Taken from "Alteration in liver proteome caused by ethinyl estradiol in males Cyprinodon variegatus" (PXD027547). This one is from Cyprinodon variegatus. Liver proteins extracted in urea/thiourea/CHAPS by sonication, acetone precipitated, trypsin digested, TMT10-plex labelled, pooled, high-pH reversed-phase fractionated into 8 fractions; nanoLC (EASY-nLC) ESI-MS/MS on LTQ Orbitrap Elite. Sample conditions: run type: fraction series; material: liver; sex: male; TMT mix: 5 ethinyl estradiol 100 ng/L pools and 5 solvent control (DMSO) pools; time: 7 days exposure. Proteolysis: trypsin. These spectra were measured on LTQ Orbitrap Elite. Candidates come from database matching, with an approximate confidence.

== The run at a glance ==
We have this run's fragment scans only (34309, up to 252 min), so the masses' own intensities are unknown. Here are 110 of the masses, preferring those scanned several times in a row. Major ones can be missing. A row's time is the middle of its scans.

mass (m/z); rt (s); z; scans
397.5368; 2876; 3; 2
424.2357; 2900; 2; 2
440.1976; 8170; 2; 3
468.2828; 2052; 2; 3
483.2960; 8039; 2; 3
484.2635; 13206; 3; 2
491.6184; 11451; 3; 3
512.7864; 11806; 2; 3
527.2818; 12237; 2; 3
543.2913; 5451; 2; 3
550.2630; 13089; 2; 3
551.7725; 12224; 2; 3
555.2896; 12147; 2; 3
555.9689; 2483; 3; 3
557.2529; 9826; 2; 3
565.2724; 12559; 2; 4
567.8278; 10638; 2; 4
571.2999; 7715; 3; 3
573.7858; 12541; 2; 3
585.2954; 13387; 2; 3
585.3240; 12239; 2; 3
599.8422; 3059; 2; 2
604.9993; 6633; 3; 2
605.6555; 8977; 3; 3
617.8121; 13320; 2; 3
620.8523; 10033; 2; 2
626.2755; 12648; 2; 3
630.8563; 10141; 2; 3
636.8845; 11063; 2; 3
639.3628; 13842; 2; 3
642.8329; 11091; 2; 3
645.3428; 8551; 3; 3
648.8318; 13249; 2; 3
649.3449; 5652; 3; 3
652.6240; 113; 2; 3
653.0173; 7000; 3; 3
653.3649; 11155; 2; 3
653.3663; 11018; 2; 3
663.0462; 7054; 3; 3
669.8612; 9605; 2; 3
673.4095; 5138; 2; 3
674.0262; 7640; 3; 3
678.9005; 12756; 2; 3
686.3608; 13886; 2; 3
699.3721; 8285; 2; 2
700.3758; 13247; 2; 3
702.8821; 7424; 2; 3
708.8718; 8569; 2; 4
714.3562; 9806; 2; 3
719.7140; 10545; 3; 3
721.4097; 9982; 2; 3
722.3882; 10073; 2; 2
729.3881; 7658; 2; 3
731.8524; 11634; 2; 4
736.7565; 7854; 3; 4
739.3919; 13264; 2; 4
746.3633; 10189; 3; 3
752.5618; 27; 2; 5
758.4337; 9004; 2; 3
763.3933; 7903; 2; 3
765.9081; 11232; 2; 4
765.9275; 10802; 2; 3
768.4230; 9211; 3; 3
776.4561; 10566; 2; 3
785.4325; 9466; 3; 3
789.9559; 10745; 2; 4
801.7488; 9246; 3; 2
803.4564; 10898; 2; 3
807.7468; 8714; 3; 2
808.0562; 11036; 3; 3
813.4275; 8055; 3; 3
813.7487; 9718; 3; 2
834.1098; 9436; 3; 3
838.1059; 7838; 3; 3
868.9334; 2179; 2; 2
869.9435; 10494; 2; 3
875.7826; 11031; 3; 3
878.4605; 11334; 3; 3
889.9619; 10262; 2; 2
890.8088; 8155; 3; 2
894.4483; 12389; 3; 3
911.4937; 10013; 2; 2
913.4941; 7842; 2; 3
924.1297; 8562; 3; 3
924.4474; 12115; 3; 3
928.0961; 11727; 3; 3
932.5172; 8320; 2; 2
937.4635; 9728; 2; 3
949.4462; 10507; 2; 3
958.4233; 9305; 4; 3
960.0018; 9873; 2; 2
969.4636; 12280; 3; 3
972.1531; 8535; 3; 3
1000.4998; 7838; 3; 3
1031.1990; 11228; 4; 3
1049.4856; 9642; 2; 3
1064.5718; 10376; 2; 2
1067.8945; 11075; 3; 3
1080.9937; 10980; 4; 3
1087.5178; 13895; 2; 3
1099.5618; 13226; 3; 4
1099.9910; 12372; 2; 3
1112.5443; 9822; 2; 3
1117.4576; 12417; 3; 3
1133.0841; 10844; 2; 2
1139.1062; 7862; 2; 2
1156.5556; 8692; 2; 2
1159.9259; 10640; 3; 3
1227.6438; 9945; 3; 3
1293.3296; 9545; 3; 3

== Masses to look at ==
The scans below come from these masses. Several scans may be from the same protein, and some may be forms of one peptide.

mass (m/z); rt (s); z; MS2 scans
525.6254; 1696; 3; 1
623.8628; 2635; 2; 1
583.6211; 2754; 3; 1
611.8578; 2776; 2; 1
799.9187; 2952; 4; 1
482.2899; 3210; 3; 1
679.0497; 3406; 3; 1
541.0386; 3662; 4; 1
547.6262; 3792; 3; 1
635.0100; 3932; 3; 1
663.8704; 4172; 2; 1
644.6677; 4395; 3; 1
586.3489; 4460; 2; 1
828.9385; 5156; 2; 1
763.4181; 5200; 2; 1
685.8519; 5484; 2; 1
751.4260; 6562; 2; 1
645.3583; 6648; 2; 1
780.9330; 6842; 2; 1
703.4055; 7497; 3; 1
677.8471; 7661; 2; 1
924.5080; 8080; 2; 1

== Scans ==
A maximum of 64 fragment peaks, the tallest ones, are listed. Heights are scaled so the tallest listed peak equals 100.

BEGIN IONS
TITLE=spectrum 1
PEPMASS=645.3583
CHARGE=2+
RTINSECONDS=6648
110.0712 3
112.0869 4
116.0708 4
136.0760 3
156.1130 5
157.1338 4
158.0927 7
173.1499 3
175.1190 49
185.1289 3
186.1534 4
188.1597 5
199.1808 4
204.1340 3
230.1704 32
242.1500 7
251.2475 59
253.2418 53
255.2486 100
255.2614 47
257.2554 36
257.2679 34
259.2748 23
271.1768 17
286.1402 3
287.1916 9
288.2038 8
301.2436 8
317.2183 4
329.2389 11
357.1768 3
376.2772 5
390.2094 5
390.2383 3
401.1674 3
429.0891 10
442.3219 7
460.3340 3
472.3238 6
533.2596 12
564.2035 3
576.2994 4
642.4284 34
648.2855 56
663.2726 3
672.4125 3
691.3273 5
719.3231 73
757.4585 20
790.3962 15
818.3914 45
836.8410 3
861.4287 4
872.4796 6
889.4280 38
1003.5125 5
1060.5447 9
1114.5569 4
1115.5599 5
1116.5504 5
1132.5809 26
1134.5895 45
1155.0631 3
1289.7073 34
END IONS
Peak labels: 175.1190 = y1 | 288.2038 = y2 | 472.3238 = y4 | 642.4284 = y6 | 757.4585 = y7 | 872.4796 = y8 | 287.1916 = b1 | 533.2596 = b3 | 648.2855 = b4 | 719.3231 = b5 | 818.3914 = b6 | 889.4280 = b7 | 158.0927 = y1-NH3 | 271.1768 = y2-NH3 | 390.2383 = a2 | 691.3273 = a5 | 790.3962 = a6 | 861.4287 = a7 | 1289.7073 = prec | 242.1500 = int AVA | 286.1402 = int DAV | 357.1768 = int DAVA | 401.1674 = int DDAV | 112.0869 = Imm-R-NH3 | 230.1704 = tag ion
Peptide candidates:
- [TMT6plex]-GMDDAVAIIR - confident, 99%

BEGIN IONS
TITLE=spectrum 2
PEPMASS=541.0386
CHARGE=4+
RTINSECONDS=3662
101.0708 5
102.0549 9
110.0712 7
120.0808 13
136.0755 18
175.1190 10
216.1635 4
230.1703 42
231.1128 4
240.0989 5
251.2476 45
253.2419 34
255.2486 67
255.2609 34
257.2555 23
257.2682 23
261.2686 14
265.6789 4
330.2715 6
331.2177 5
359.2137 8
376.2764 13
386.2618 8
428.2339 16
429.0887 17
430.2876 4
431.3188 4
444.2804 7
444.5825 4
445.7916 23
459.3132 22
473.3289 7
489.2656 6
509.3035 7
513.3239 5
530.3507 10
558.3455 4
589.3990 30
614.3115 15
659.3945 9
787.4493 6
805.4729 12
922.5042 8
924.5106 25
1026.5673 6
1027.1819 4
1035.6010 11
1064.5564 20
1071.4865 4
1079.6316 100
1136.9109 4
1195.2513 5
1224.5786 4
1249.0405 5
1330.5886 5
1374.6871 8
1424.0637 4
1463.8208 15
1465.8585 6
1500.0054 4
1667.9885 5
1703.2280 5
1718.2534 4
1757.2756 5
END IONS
Peak labels: 175.1190 = y1 | 589.3990 = y3 | 805.4729 = y5 | 489.2656 = y7²⁺ | 1064.5564 = y8 | 614.3115 = y9²⁺ | 1374.6871 = y10 | 459.3132 = b2 | 530.3507 = b3 | 265.6789 = b3²⁺ | 659.3945 = b4 | 787.4493 = b5 | 513.3239 = b3-NH3 | 431.3188 = a2 | 558.3455 = int K[TMT6plex]AE | 101.0708 = Imm-Q | 102.0549 = Imm-E | 120.0808 = Imm-F | 136.0755 = Imm-Y | 230.1703 = tag ion
Peptide candidates:
- TK[TMT6plex]AEQFYSGDTDGK[TMT6plex]R - confident, 99%

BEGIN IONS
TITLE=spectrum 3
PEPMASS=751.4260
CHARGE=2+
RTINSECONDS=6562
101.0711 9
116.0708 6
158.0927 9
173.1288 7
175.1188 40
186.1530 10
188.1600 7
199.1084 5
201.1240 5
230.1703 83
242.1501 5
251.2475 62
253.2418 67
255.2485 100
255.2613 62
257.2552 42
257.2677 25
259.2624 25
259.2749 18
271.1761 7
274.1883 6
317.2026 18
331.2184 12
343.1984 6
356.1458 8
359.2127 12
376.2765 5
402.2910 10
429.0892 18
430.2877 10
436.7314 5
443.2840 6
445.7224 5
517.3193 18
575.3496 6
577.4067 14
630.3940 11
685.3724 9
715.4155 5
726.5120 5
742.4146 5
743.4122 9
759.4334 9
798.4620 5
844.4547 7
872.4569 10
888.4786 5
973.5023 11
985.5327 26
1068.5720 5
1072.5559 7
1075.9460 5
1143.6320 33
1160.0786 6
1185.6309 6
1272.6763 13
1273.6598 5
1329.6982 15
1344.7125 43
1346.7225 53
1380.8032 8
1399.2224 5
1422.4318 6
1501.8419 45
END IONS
Peak labels: 175.1188 = y1 | 630.3940 = y5 | 759.4334 = y6 | 888.4786 = y7 | 985.5327 = y8 | 1072.5559 = y9 | 317.2026 = b1 | 430.2877 = b2 | 517.3193 = b3 | 743.4122 = b5 | 872.4569 = b6 | 973.5023 = b7 | 158.0927 = y1-NH3 | 271.1761 = y2-NH3 | 1068.5720 = b8-H2O | 402.2910 = a2 | 715.4155 = a5 | 742.4146 = prec-H2O²⁺ | 1501.8419 = prec | 101.0711 = Imm-Q | 230.1703 = tag ion
Peptide candidates:
- [TMT6plex]-SLSPEETLQLR - confident, 99%

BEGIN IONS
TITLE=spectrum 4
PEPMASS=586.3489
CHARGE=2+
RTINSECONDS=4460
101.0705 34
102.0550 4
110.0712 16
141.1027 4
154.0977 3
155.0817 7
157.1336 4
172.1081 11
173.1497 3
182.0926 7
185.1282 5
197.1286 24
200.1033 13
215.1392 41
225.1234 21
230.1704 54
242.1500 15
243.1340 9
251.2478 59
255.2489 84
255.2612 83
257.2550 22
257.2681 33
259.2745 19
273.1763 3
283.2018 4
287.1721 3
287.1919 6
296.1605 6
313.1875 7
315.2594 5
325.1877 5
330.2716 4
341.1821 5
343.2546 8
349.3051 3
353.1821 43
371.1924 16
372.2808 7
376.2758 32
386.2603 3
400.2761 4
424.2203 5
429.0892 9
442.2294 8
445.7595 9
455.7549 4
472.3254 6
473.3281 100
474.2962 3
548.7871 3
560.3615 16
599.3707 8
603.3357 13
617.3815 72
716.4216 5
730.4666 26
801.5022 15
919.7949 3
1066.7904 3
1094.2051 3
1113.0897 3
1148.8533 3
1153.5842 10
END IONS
Peak labels: 376.2758 = y1 | 473.3281 = y2 | 560.3615 = y3 | 617.3815 = y4 | 730.4666 = y5 | 801.5022 = y6 | 243.1340 = b2 | 371.1924 = b3 | 442.2294 = b4 | 599.3707 = y4-H2O | 225.1234 = b2-H2O | 353.1821 = b3-H2O | 424.2203 = b4-H2O | 102.0550 = a1 | 215.1392 = a2 | 242.1500 = int ALG | 313.1875 = int LQA | 101.0705 = Imm-Q | 230.1704 = tag ion
Peptide candidates:
- ELQALGSPK[TMT6plex] - confident, 99%

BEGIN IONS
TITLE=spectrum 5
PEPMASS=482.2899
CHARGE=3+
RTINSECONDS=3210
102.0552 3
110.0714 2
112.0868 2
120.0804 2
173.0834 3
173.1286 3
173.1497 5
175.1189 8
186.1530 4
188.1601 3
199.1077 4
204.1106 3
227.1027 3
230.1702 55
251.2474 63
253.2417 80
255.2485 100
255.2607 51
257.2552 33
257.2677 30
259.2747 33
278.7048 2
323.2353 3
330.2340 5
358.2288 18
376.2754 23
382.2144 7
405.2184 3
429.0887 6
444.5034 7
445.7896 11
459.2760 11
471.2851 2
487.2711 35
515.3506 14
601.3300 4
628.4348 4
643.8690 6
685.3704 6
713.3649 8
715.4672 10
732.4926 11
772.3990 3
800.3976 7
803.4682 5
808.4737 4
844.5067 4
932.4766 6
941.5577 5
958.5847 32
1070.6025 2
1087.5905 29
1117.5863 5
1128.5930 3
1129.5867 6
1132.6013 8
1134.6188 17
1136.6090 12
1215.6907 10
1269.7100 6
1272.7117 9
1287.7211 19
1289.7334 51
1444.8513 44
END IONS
Peak labels: 376.2754 = y1 | 323.2353 = y3²⁺ | 732.4926 = y4 | 958.5847 = y6 | 358.2288 = b1 | 487.2711 = b2 | 713.3649 = b4 | 800.3976 = b5 | 515.3506 = y2-NH3 | 628.4348 = y3-NH3 | 715.4672 = y4-NH3 | 844.5067 = y5-NH3 | 941.5577 = y6-NH3 | 471.2851 = y6-NH3²⁺ | 1070.6025 = y7-NH3 | 330.2340 = a1 | 459.2760 = a2 | 685.3704 = a4 | 772.3990 = a5 | 1444.8513 = prec | 102.0552 = Imm-E | 112.0868 = Imm-R-NH3 | 230.1702 = tag ion
Peptide candidates:
- [TMT6plex]-QEPESLRK[TMT6plex] - confident, 99%

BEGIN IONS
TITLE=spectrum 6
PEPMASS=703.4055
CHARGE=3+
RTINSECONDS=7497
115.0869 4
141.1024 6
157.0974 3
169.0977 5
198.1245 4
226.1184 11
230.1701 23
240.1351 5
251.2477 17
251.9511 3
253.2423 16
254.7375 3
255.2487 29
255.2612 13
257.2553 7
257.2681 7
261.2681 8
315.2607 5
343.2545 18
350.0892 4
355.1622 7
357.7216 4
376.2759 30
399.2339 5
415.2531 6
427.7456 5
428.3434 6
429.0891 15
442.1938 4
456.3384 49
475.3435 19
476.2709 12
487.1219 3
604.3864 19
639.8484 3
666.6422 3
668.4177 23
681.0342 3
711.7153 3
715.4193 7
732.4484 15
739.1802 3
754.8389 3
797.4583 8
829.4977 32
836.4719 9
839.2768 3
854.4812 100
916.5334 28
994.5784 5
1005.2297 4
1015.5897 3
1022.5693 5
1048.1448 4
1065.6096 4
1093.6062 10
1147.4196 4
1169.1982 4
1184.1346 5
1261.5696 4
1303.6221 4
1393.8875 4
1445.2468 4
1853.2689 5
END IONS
Peak labels: 376.2759 = y1 | 475.3435 = y2 | 604.3864 = y3 | 732.4484 = y4 | 829.4977 = y5 | 415.2531 = y5²⁺ | 916.5334 = y6 | 1015.5897 = y7 | 343.2545 = b1 | 456.3384 = b2 | 668.4177 = b4 | 797.4583 = b5 | 854.4812 = b6 | 1022.5693 = b8 | 1093.6062 = b9 | 715.4193 = y4-NH3 | 357.7216 = y4-H2O²⁺ | 836.4719 = b6-H2O | 315.2607 = a1 | 428.3434 = a2 | 994.5784 = a8 | 1065.6096 = a9 | 141.1024 = int PA-CO | 169.0977 = int PA | 198.1245 = int PQ-CO | 226.1184 = int PQ | 240.1351 = int PAA | 355.1622 = int PQE | 442.1938 = int SPQE | 230.1701 = tag ion
Peptide candidates:
- [TMT6plex]-LIPDEGPAAVSPQEVK[TMT6plex] - confident, 99%

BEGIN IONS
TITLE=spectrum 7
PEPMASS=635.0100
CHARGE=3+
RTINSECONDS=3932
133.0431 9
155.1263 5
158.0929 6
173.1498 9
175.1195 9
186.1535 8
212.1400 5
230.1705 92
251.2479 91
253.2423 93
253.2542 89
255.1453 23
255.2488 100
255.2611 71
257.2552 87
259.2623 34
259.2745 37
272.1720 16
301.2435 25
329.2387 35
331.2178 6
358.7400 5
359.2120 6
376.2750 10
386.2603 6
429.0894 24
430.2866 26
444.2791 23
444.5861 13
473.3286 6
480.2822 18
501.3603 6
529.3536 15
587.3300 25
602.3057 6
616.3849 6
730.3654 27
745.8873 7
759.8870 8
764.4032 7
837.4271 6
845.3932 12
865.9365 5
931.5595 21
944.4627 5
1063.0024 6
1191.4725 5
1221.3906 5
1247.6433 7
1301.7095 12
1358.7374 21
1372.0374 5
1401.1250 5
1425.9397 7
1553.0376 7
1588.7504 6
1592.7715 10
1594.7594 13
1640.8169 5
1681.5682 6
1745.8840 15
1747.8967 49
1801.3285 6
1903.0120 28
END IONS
Peak labels: 175.1195 = y1 | 272.1720 = y2 | 602.3057 = y5 | 730.3654 = y6 | 845.3932 = y7 | 944.4627 = y8 | 359.2120 = b1 | 358.7400 = b2²⁺ | 480.2822 = b4²⁺ | 587.3300 = b6²⁺ | 1301.7095 = b7 | 1358.7374 = b8 | 759.8870 = b9²⁺ | 158.0929 = y1-NH3 | 255.1453 = y2-NH3 | 764.4032 = y11-NH3²⁺ | 331.2178 = a1 | 1903.0120 = prec | 133.0431 = Imm-C(cam) | 230.1705 = tag ion
Peptide candidates:
- [TMT6plex]-EK[TMT6plex]NEVDQGC[Carbamidomethyl]IPR - confident, 99%

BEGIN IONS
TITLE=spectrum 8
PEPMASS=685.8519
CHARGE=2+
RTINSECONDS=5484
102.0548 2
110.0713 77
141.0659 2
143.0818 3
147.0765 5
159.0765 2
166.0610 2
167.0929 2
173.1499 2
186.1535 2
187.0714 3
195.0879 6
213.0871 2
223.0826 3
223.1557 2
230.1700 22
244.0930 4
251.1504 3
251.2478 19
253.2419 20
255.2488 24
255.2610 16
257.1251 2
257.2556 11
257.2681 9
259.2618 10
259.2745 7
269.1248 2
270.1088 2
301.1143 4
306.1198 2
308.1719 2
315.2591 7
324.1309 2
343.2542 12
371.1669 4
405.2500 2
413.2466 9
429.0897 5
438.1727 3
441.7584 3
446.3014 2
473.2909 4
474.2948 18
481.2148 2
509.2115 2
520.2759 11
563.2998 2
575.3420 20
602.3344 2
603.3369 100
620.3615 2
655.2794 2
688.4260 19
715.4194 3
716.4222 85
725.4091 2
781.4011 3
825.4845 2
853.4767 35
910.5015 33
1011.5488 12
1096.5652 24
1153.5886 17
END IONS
Peak labels: 147.0765 = y2 | 655.2794 = y8 | 343.2542 = b1 | 474.2948 = b2 | 603.3369 = b3 | 716.4222 = b4 | 853.4767 = b5 | 910.5015 = b6 | 520.2759 = b7²⁺ | 1096.5652 = b8 | 1153.5886 = b9 | 257.1251 = y4-H2O | 315.2591 = a1 | 446.3014 = a2 | 575.3420 = a3 | 688.4260 = a4 | 825.4845 = a5 | 143.0818 = int AA | 159.0765 = int GE-CO | 167.0929 = int HG-CO | 187.0714 = int GE | 195.0879 = int HG | 223.1557 = int LH-CO | 244.0930 = int GEG | 251.1504 = int LH | 301.1143 = int GEGG | 306.1198 = int HGE-H2O | 308.1719 = int LHG | 324.1309 = int HGE | 102.0548 = Imm-E | 110.0713 = Imm-H | 230.1700 = tag ion
Peptide candidates:
- [TMT6plex]-LMELHGEGGAAG - confident, 99%

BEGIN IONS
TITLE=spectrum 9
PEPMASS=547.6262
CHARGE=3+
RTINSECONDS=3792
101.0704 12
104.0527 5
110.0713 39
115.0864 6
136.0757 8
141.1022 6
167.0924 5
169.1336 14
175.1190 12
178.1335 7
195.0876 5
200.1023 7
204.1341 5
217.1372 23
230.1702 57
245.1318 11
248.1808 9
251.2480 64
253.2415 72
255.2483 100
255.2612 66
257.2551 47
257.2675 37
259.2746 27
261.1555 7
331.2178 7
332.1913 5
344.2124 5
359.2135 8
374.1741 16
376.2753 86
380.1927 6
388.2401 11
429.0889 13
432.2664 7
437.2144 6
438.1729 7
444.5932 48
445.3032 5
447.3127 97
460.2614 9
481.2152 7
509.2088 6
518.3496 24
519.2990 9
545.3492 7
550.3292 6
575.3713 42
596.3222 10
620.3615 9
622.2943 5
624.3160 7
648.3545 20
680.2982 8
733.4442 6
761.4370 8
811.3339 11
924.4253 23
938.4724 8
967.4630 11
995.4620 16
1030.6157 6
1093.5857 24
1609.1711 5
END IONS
Peak labels: 376.2753 = y1 | 447.3127 = y2 | 518.3496 = y3 | 575.3713 = y4 | 245.1318 = b2 | 374.1741 = b3 | 624.3160 = b5 | 924.4253 = b9 | 995.4620 = b10 | 217.1372 = a2 | 596.3222 = a5 | 967.4630 = a10 | 200.1023 = int GAA | 380.1927 = int ELH | 437.2144 = int ELHG | 104.0527 = Imm-M | 110.0713 = Imm-H | 230.1702 = tag ion
Peptide candidates:
- LMELHGEGGAAGAAK[TMT6plex] - confident, 99%

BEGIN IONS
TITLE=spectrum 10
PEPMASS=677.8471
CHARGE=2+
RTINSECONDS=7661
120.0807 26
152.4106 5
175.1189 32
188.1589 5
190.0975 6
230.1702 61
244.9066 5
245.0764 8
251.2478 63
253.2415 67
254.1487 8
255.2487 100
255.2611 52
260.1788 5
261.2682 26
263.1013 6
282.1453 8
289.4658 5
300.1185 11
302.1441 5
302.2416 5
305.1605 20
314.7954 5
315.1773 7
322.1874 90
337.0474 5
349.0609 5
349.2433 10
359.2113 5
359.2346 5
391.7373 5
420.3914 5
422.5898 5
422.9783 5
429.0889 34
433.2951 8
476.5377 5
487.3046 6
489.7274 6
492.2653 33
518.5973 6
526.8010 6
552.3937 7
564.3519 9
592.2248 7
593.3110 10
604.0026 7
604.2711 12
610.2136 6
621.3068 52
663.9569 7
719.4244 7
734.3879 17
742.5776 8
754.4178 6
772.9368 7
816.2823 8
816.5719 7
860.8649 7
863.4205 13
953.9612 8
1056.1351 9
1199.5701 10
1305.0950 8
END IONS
Peak labels: 175.1189 = y1 | 322.1874 = y2 | 863.4205 = y7 | 489.7274 = y8²⁺ | 492.2653 = b2 | 621.3068 = b3 | 734.3879 = b4 | 305.1605 = y2-NH3 | 604.2711 = y5-NH3 | 302.1441 = y5-H2O²⁺ | 349.2433 = a1 | 593.3110 = a3 | 300.1185 = int PSD | 120.0807 = Imm-F | 230.1702 = tag ion
Peptide candidates:
- [TMT6plex]-FDEIPSDFR - probable, 85%

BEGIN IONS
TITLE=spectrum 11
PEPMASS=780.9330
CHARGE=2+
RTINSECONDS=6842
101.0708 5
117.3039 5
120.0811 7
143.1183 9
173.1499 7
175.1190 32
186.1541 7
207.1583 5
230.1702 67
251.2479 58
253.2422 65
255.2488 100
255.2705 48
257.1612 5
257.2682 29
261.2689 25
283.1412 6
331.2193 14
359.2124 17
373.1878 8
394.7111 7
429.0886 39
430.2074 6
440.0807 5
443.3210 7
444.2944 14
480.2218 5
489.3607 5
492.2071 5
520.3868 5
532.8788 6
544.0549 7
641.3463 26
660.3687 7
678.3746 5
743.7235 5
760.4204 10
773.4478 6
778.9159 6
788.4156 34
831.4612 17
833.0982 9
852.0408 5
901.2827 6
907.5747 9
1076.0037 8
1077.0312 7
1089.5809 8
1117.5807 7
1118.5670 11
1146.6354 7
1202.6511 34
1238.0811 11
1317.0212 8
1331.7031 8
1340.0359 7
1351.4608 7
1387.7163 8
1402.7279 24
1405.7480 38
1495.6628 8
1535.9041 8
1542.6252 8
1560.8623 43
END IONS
Peak labels: 175.1190 = y1 | 444.2944 = y4 | 660.3687 = y6 | 773.4478 = y7 | 1202.6511 = y11 | 359.2124 = b1 | 641.3463 = b4 | 788.4156 = b5 | 1117.5807 = b8 | 257.1612 = y2-NH3 | 331.2193 = a1 | 760.4204 = a5 | 1089.5809 = a8 | 1560.8623 = prec | 101.0708 = Imm-Q | 120.0811 = Imm-F | 230.1702 = tag ion
Peptide candidates:
- [TMT6plex]-EGPQFISEVAVR - confident, 99%

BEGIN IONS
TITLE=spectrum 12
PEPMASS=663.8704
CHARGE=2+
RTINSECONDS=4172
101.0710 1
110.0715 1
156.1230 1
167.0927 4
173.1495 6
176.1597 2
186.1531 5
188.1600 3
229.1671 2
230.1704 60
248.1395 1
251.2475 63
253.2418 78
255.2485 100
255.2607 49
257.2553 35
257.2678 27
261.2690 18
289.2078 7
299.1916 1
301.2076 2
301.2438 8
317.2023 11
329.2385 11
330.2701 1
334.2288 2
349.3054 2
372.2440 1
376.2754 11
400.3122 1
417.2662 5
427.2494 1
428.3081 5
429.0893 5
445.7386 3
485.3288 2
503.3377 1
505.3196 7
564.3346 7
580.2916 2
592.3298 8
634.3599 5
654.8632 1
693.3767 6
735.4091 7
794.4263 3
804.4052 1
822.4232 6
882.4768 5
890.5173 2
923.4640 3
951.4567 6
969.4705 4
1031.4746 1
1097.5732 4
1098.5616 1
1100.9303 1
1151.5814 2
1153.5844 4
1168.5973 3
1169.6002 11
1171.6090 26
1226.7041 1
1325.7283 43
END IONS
Peak labels: 376.2754 = y1 | 505.3196 = y2 | 634.3599 = y3 | 735.4091 = y4 | 882.4768 = y5 | 317.2023 = b1 | 592.3298 = b3 | 693.3767 = b4 | 822.4232 = b5 | 951.4567 = b6 | 427.2494 = b2-H2O | 804.4052 = b5-H2O | 289.2078 = a1 | 417.2662 = a2 | 564.3346 = a3 | 794.4263 = a5 | 923.4640 = a6 | 654.8632 = prec-H2O²⁺ | 101.0710 = Imm-Q | 230.1704 = tag ion
Peptide candidates:
- [TMT6plex]-SQFTEEK[TMT6plex] - probable, 90%

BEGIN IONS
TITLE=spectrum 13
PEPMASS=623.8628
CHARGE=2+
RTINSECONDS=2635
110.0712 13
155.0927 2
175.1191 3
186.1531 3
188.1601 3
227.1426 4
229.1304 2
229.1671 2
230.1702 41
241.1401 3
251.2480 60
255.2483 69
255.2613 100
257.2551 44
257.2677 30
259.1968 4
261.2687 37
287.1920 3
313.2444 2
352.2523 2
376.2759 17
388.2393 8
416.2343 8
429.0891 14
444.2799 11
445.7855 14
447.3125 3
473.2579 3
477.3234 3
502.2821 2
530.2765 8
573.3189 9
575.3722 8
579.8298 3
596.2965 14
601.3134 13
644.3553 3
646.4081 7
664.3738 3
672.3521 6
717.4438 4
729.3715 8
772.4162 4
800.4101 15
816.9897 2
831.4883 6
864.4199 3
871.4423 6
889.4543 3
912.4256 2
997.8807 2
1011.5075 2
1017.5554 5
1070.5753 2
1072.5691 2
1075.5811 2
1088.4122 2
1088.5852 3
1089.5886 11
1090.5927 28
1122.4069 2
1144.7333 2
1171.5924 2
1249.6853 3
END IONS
Against scan 9, the neutral mass is about 394.15 Da lighter. The peaks in common include that scan's y1, y2 and y4. Shifted by that mass: that scan's b9 to 530.2765 (b4 here), b10 to 601.3134 (b5 here).
Peak labels: 376.2759 = y1 | 447.3125 = y2 | 575.3722 = y4 | 646.4081 = y5 | 717.4438 = y6 | 831.4883 = y8 | 287.1920 = b1 | 416.2343 = b2 | 473.2579 = b3 | 530.2765 = b4 | 601.3134 = b5 | 672.3521 = b6 | 729.3715 = b7 | 800.4101 = b8 | 871.4423 = b9 | 259.1968 = a1 | 388.2393 = a2 | 502.2821 = a4 | 573.3189 = a5 | 644.3553 = a6 | 772.4162 = a8 | 230.1702 = tag ion
Peptide candidates:
- [TMT6plex]-GEGGAAGAAK[TMT6plex] - confident, 99%

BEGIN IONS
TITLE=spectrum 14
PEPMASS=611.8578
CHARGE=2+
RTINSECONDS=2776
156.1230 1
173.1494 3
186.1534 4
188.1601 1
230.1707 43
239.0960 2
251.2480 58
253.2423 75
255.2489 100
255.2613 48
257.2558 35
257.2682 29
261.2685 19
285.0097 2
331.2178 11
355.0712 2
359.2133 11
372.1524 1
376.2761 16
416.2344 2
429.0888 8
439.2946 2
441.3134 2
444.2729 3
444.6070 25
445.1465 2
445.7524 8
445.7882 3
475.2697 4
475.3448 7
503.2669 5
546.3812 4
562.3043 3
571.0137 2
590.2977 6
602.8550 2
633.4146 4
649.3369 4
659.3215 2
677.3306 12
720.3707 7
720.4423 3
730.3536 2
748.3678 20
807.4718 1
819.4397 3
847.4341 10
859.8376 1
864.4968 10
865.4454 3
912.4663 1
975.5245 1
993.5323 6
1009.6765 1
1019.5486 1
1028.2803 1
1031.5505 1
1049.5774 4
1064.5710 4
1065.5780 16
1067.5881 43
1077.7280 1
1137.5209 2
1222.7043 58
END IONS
Peak labels: 376.2761 = y1 | 475.3448 = y2 | 546.3812 = y3 | 633.4146 = y4 | 720.4423 = y5 | 807.4718 = y6 | 864.4968 = y7 | 359.2133 = b1 | 416.2344 = b2 | 503.2669 = b3 | 590.2977 = b4 | 677.3306 = b5 | 748.3678 = b6 | 847.4341 = b7 | 659.3215 = b5-H2O | 730.3536 = b6-H2O | 331.2178 = a1 | 475.2697 = a3 | 562.3043 = a4 | 649.3369 = a5 | 720.3707 = a6 | 819.4397 = a7 | 602.8550 = prec-H2O²⁺ | 1222.7043 = prec | 230.1707 = tag ion
Peptide candidates:
- [TMT6plex]-EGSSSAVK[TMT6plex] - confident, 99%

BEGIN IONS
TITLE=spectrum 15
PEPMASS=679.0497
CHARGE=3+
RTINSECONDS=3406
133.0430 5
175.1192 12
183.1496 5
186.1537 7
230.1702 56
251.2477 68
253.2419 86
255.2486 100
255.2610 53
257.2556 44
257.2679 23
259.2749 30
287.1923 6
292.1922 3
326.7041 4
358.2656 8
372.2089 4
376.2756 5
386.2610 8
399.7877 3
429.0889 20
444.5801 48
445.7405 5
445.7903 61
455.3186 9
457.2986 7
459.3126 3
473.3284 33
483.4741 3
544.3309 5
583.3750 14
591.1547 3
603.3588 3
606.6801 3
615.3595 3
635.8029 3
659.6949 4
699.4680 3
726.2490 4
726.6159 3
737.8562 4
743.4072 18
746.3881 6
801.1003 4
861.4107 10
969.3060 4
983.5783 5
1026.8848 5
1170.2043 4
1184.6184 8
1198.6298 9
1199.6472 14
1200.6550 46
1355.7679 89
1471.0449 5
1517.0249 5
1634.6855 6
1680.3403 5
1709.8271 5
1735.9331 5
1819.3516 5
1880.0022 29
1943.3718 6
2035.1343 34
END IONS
Peak labels: 376.2756 = y1 | 473.3284 = y2 | 459.3126 = y4²⁺ | 287.1923 = b1 | 386.2610 = b2 | 457.2986 = b3 | 544.3309 = b4 | 746.3881 = b6 | 861.4107 = b7 | 455.3186 = y2-H2O | 358.2656 = a2 | 2035.1343 = prec | 230.1702 = tag ion
Peptide candidates:
- [TMT6plex]-GVASSDDQESK[TMT6plex]PK[TMT6plex] - probable, 90%

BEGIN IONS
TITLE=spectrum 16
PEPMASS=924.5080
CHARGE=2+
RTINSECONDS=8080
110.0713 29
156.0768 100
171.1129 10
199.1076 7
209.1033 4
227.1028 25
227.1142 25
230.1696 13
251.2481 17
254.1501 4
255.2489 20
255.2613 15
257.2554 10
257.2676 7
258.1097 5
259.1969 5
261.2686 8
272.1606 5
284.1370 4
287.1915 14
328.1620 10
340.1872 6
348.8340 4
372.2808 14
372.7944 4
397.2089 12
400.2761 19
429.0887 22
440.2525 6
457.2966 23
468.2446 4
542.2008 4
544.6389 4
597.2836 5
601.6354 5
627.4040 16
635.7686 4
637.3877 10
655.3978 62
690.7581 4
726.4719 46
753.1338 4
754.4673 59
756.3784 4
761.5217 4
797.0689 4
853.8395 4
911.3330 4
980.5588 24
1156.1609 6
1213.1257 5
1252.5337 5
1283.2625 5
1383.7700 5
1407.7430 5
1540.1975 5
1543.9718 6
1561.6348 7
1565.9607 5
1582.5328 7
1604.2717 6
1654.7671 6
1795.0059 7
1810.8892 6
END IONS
Peak labels: 156.0768 = y1 | 227.1142 = y2 | 328.1620 = y3 | 287.1915 = b1 | 400.2761 = b2 | 457.2966 = b3 | 655.3978 = b5 | 754.4673 = b6 | 980.5588 = b8 | 209.1033 = y2-H2O | 637.3877 = b5-H2O | 259.1969 = a1 | 372.2808 = a2 | 627.4040 = a5 | 726.4719 = a6 | 171.1129 = int LG | 199.1076 = int PT | 227.1028 = int PE | 254.1501 = int GLT-H2O | 258.1097 = int GAE | 272.1606 = int GLT | 340.1872 = int PEL | 397.2089 = int PELG | 468.2446 = int PELGA | 597.2836 = int PELGAE | 110.0713 = Imm-H | 230.1696 = tag ion
Peptide candidates:
- [TMT6plex]-GLGPTVPELGAEGLTAH - confident, 99%

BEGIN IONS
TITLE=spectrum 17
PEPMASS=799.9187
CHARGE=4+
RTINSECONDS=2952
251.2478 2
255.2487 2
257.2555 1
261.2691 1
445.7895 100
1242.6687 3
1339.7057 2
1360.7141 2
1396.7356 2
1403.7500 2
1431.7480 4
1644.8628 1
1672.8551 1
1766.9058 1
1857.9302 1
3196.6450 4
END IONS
Peak labels: 1766.9058 = y12 | 1672.8551 = b13 | 1644.8628 = a13 | 3196.6450 = prec
Peptide candidates:
- [TMT6plex]-VPPEPEPPNPFNQLTDK[TMT6plex]ELEEYR - possible, 60%

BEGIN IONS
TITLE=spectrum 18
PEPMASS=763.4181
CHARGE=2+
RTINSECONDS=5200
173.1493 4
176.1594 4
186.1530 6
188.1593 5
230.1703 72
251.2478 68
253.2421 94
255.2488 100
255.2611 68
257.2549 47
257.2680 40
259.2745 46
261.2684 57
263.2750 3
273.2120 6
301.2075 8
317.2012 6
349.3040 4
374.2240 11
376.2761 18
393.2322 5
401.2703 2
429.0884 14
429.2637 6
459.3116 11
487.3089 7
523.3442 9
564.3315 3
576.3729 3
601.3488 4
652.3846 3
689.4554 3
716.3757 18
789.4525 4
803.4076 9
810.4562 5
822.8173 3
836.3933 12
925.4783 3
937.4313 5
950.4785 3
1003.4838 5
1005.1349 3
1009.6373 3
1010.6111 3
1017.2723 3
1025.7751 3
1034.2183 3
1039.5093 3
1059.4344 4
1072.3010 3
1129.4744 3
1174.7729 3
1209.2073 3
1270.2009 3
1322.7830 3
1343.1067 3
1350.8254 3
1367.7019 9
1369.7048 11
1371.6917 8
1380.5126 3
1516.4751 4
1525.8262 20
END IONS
Peak labels: 376.2761 = y1 | 523.3442 = y2 | 652.3846 = y3 | 810.4562 = y5 | 925.4783 = y6 | 1039.5093 = y7 | 317.2012 = b1 | 374.2240 = b2 | 487.3089 = b3 | 601.3488 = b4 | 716.3757 = b5 | 803.4076 = b6 | 1003.4838 = b8 | 459.3116 = a3 | 1525.8262 = prec | 230.1703 = tag ion
Peptide candidates:
- [TMT6plex]-SGINDSAEFK[TMT6plex] - probable, 90%

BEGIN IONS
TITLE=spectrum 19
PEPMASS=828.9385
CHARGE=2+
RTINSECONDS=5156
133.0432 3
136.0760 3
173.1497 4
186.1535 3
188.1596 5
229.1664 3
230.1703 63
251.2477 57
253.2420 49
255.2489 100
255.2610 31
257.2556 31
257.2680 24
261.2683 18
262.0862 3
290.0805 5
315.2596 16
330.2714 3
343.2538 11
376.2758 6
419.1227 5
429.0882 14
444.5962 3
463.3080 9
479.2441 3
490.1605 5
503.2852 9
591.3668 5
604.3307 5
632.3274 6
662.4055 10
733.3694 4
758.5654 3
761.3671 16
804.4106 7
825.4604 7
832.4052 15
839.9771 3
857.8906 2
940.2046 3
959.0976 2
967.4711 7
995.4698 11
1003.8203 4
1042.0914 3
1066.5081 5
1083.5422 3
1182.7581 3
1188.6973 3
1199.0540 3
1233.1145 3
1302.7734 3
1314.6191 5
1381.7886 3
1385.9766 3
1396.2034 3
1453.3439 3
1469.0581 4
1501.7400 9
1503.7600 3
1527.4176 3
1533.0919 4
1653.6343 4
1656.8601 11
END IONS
Peak labels: 376.2758 = y1 | 463.3080 = y2 | 591.3668 = y3 | 662.4055 = y4 | 825.4604 = y5 | 1314.6191 = y9 | 343.2538 = b1 | 503.2852 = b2 | 632.3274 = b3 | 761.3671 = b4 | 832.4052 = b5 | 995.4698 = b6 | 1066.5081 = b7 | 315.2596 = a1 | 604.3307 = a3 | 804.4106 = a5 | 967.4711 = a6 | 1656.8601 = prec | 419.1227 = int C[Carbamidomethyl]EE | 490.1605 = int C[Carbamidomethyl]EEA | 133.0432 = Imm-C(cam) | 136.0760 = Imm-Y | 230.1703 = tag ion
Peptide candidates:
- [TMT6plex]-IC[Carbamidomethyl]EEAYAQSK[TMT6plex] - confident, 99%

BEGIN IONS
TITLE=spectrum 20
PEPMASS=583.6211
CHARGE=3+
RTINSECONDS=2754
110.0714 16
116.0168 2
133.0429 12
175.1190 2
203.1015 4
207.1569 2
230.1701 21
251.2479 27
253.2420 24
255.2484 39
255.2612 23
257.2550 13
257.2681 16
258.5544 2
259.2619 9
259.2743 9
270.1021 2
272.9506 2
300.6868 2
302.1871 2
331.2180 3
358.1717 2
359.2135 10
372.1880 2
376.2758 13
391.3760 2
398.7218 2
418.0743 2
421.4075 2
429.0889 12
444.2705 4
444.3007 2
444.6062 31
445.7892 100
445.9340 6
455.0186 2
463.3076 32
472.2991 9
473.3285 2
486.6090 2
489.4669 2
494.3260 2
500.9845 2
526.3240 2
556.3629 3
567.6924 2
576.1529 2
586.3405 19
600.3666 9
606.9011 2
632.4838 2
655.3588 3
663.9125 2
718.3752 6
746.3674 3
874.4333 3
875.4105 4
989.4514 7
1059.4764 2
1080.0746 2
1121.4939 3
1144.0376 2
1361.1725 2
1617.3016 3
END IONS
Peak labels: 376.2758 = y1 | 463.3076 = y2 | 600.3666 = y3 | 300.6868 = y3²⁺ | 874.4333 = y5 | 359.2135 = b1 | 472.2991 = b2 | 586.3405 = b3 | 746.3674 = b4 | 875.4105 = b5 | 989.4514 = b6 | 372.1880 = y4-NH3²⁺ | 331.2180 = a1 | 444.3007 = a2 | 718.3752 = a4 | 110.0714 = Imm-H | 133.0429 = Imm-C(cam) | 230.1701 = tag ion
Peptide candidates:
- [TMT6plex]-ELNC[Carbamidomethyl]ENC[Carbamidomethyl]HSK[TMT6plex] - confident, 99%

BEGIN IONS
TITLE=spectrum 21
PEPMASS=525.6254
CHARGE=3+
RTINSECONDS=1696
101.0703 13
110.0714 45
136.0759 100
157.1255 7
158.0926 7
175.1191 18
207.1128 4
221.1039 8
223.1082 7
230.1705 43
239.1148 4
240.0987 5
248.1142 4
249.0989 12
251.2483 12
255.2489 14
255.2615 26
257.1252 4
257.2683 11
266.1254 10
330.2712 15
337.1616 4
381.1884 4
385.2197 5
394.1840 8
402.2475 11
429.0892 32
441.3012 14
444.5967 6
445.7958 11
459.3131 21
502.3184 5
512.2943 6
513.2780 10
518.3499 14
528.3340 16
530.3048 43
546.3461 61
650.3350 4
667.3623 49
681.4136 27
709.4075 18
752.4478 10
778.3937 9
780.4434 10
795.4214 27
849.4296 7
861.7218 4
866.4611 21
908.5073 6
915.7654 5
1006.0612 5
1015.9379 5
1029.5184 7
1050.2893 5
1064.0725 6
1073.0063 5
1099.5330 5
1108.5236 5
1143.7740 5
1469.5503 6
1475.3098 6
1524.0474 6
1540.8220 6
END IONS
Peak labels: 175.1191 = y1 | 402.2475 = y3 | 530.3048 = y4 | 667.3623 = y5 | 795.4214 = y6 | 866.4611 = y7 | 1029.5184 = y8 | 459.3131 = b2 | 546.3461 = b3 | 709.4075 = b4 | 780.4434 = b5 | 908.5073 = b6 | 158.0926 = y1-NH3 | 385.2197 = y3-NH3 | 512.2943 = y4-H2O | 513.2780 = y4-NH3 | 650.3350 = y5-NH3 | 778.3937 = y6-NH3 | 849.4296 = y7-NH3 | 1099.5330 = y9-NH3 | 441.3012 = b2-H2O | 528.3340 = b3-H2O | 330.2712 = a1 | 518.3499 = a3 | 681.4136 = a4 | 752.4478 = a5 | 257.1252 = int QQ | 266.1254 = int QH | 337.1616 = int AQH | 394.1840 = int QHQ | 101.0703 = Imm-Q | 110.0714 = Imm-H | 136.0759 = Imm-Y | 230.1705 = tag ion
Peptide candidates:
- K[TMT6plex]TSYAQHQQVR - likely, 80%
- [TMT6plex]-KTSYAQHQQVR - unlikely, 20%
The fragments leave the site open.

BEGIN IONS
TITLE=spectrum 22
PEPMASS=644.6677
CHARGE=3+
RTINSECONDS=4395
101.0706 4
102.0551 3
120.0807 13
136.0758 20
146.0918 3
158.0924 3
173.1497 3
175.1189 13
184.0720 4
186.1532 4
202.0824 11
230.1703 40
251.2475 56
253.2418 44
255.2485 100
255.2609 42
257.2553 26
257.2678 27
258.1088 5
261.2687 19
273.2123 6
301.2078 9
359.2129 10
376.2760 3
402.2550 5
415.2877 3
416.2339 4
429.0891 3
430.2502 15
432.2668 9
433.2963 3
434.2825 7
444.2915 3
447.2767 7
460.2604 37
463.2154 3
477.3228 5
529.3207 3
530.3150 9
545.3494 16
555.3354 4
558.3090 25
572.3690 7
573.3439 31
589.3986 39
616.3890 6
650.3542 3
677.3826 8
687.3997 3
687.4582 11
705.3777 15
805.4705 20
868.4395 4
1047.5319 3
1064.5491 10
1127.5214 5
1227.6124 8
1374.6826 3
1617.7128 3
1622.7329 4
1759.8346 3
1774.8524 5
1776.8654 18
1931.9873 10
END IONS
Against scan 2, the neutral mass is about 229.14 Da lighter. Recurring here: that scan's y1, y3, y5, y8 and y10. Moved by the same mass: that scan's b3 to 301.2078 (b1 here), b4 to 430.2502 (b2 here), b5 to 558.3090 (b3 here).
Peak labels: 175.1189 = y1 | 589.3986 = y3 | 805.4705 = y5 | 1064.5491 = y8 | 1227.6124 = y9 | 1374.6826 = y10 | 301.2078 = b1 | 430.2502 = b2 | 558.3090 = b3 | 705.3777 = b4 | 868.4395 = b5 | 1127.5214 = b8 | 158.0924 = y1-NH3 | 572.3690 = y3-NH3 | 687.3997 = y4-NH3 | 1047.5319 = y8-NH3 | 273.2123 = a1 | 402.2550 = a2 | 530.3150 = a3 | 677.3826 = a4 | 1931.9873 = prec | 101.0706 = Imm-Q | 102.0551 = Imm-E | 120.0807 = Imm-F | 136.0758 = Imm-Y | 230.1703 = tag ion
Peptide candidates:
- [TMT6plex]-AEQFYSGDTDGK[TMT6plex]R - confident, 99%

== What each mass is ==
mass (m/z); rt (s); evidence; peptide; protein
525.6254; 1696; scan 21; K[TMT6plex]TSYAQHQQVR (site uncertain); RPS3A
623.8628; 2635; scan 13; [TMT6plex]-GEGGAAGAAK[TMT6plex]; RPS3A
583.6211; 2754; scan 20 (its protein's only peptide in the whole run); [TMT6plex]-ELNC[Carbamidomethyl]ENC[Carbamidomethyl]HSK[TMT6plex]; Nucleoporin NUP42 (A0A3Q2D6V1) (rests on one peptide)
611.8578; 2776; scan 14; [TMT6plex]-EGSSSAVK[TMT6plex]; Unconventional myosin-Ib (A0A3Q2C8I6)
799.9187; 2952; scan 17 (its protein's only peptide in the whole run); [TMT6plex]-VPPEPEPPNPFNQLTDK[TMT6plex]ELEEYR (uncertain); Adducin 2 (beta) (A0A3Q2C8I4), if the peptide is right (rests on one peptide)
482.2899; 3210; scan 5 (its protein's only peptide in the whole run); [TMT6plex]-QEPESLRK[TMT6plex]; Clathrin light chain (A0A3Q2FW24) (rests on one peptide)
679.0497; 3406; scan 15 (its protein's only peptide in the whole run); [TMT6plex]-GVASSDDQESK[TMT6plex]PK[TMT6plex]; PDS5 cohesin associated factor B (A0A3Q2E7W8) (rests on one peptide)
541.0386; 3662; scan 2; TK[TMT6plex]AEQFYSGDTDGK[TMT6plex]R; 2-oxoglutarate dehydrogenase complex component E1 (A0A3Q2CVA0)
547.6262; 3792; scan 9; LMELHGEGGAAGAAK[TMT6plex]; RPS3A
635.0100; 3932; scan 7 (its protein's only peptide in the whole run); [TMT6plex]-EK[TMT6plex]NEVDQGC[Carbamidomethyl]IPR; Thiosulfate sulfurtransferase/rhodanese-like domain-containing protein 1 (A0A3Q2E2H8) (rests on one peptide)
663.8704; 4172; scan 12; [TMT6plex]-SQFTEEK[TMT6plex]; Unconventional myosin-Ib (A0A3Q2C8I6)
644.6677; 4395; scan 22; [TMT6plex]-AEQFYSGDTDGK[TMT6plex]R; 2-oxoglutarate dehydrogenase complex component E1 (A0A3Q2CVA0)
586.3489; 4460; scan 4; ELQALGSPK[TMT6plex]; Isochorismatase domain containing 2 (A0A3Q2FC95)
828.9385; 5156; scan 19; [TMT6plex]-IC[Carbamidomethyl]EEAYAQSK[TMT6plex]; 2-oxoglutarate dehydrogenase complex component E1 (A0A3Q2CVA0)
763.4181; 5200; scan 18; [TMT6plex]-SGINDSAEFK[TMT6plex]; Unconventional myosin-Id (A0A3Q2DSM8)
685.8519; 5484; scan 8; [TMT6plex]-LMELHGEGGAAG; RPS3A
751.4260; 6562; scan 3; [TMT6plex]-SLSPEETLQLR; Unconventional myosin-Id (A0A3Q2DSM8)
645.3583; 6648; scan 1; [TMT6plex]-GMDDAVAIIR; 2-oxoglutarate dehydrogenase complex component E1 (A0A3Q2CVA0)
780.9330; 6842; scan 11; [TMT6plex]-EGPQFISEVAVR; ER membrane protein complex subunit 6 (A0A3Q2CCS1)
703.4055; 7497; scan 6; [TMT6plex]-LIPDEGPAAVSPQEVK[TMT6plex]; 2-oxoglutarate dehydrogenase complex component E1 (A0A3Q2CVA0)
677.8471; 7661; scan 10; [TMT6plex]-FDEIPSDFR; GFM1
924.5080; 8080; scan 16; [TMT6plex]-GLGPTVPELGAEGLTAH; Isochorismatase domain containing 2 (A0A3Q2FC95)

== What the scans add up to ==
- Scans 1, 2, 6, 19 and 22: 5 peptides of 2-oxoglutarate dehydrogenase complex component E1 (A0A3Q2CVA0). These scans cover residues 197-211, 374-383, 692-707 and 728-737 of its 835 residues.
- Scans 3 and 18: 2 peptides of Unconventional myosin-Id (A0A3Q2DSM8). These scans cover residues 239-248 and 791-801 of its 1003 residues.
- Scans 4 and 16: 2 peptides of Isochorismatase domain containing 2 (A0A3Q2FC95). These scans cover residues 42-58 and 73-81 of its 179 residues.
- Scans 8, 9, 13 and 21: 4 peptides of Small ribosomal subunit protein eS1 (RPS3A, A0A3Q2DBU0). These scans cover residues 152-162 and 228-242 of its 266 residues.
- Scans 12 and 14: 2 peptides of Unconventional myosin-Ib (A0A3Q2C8I6). These scans cover residues 958-964 and 1083-1090 of its 1170 residues.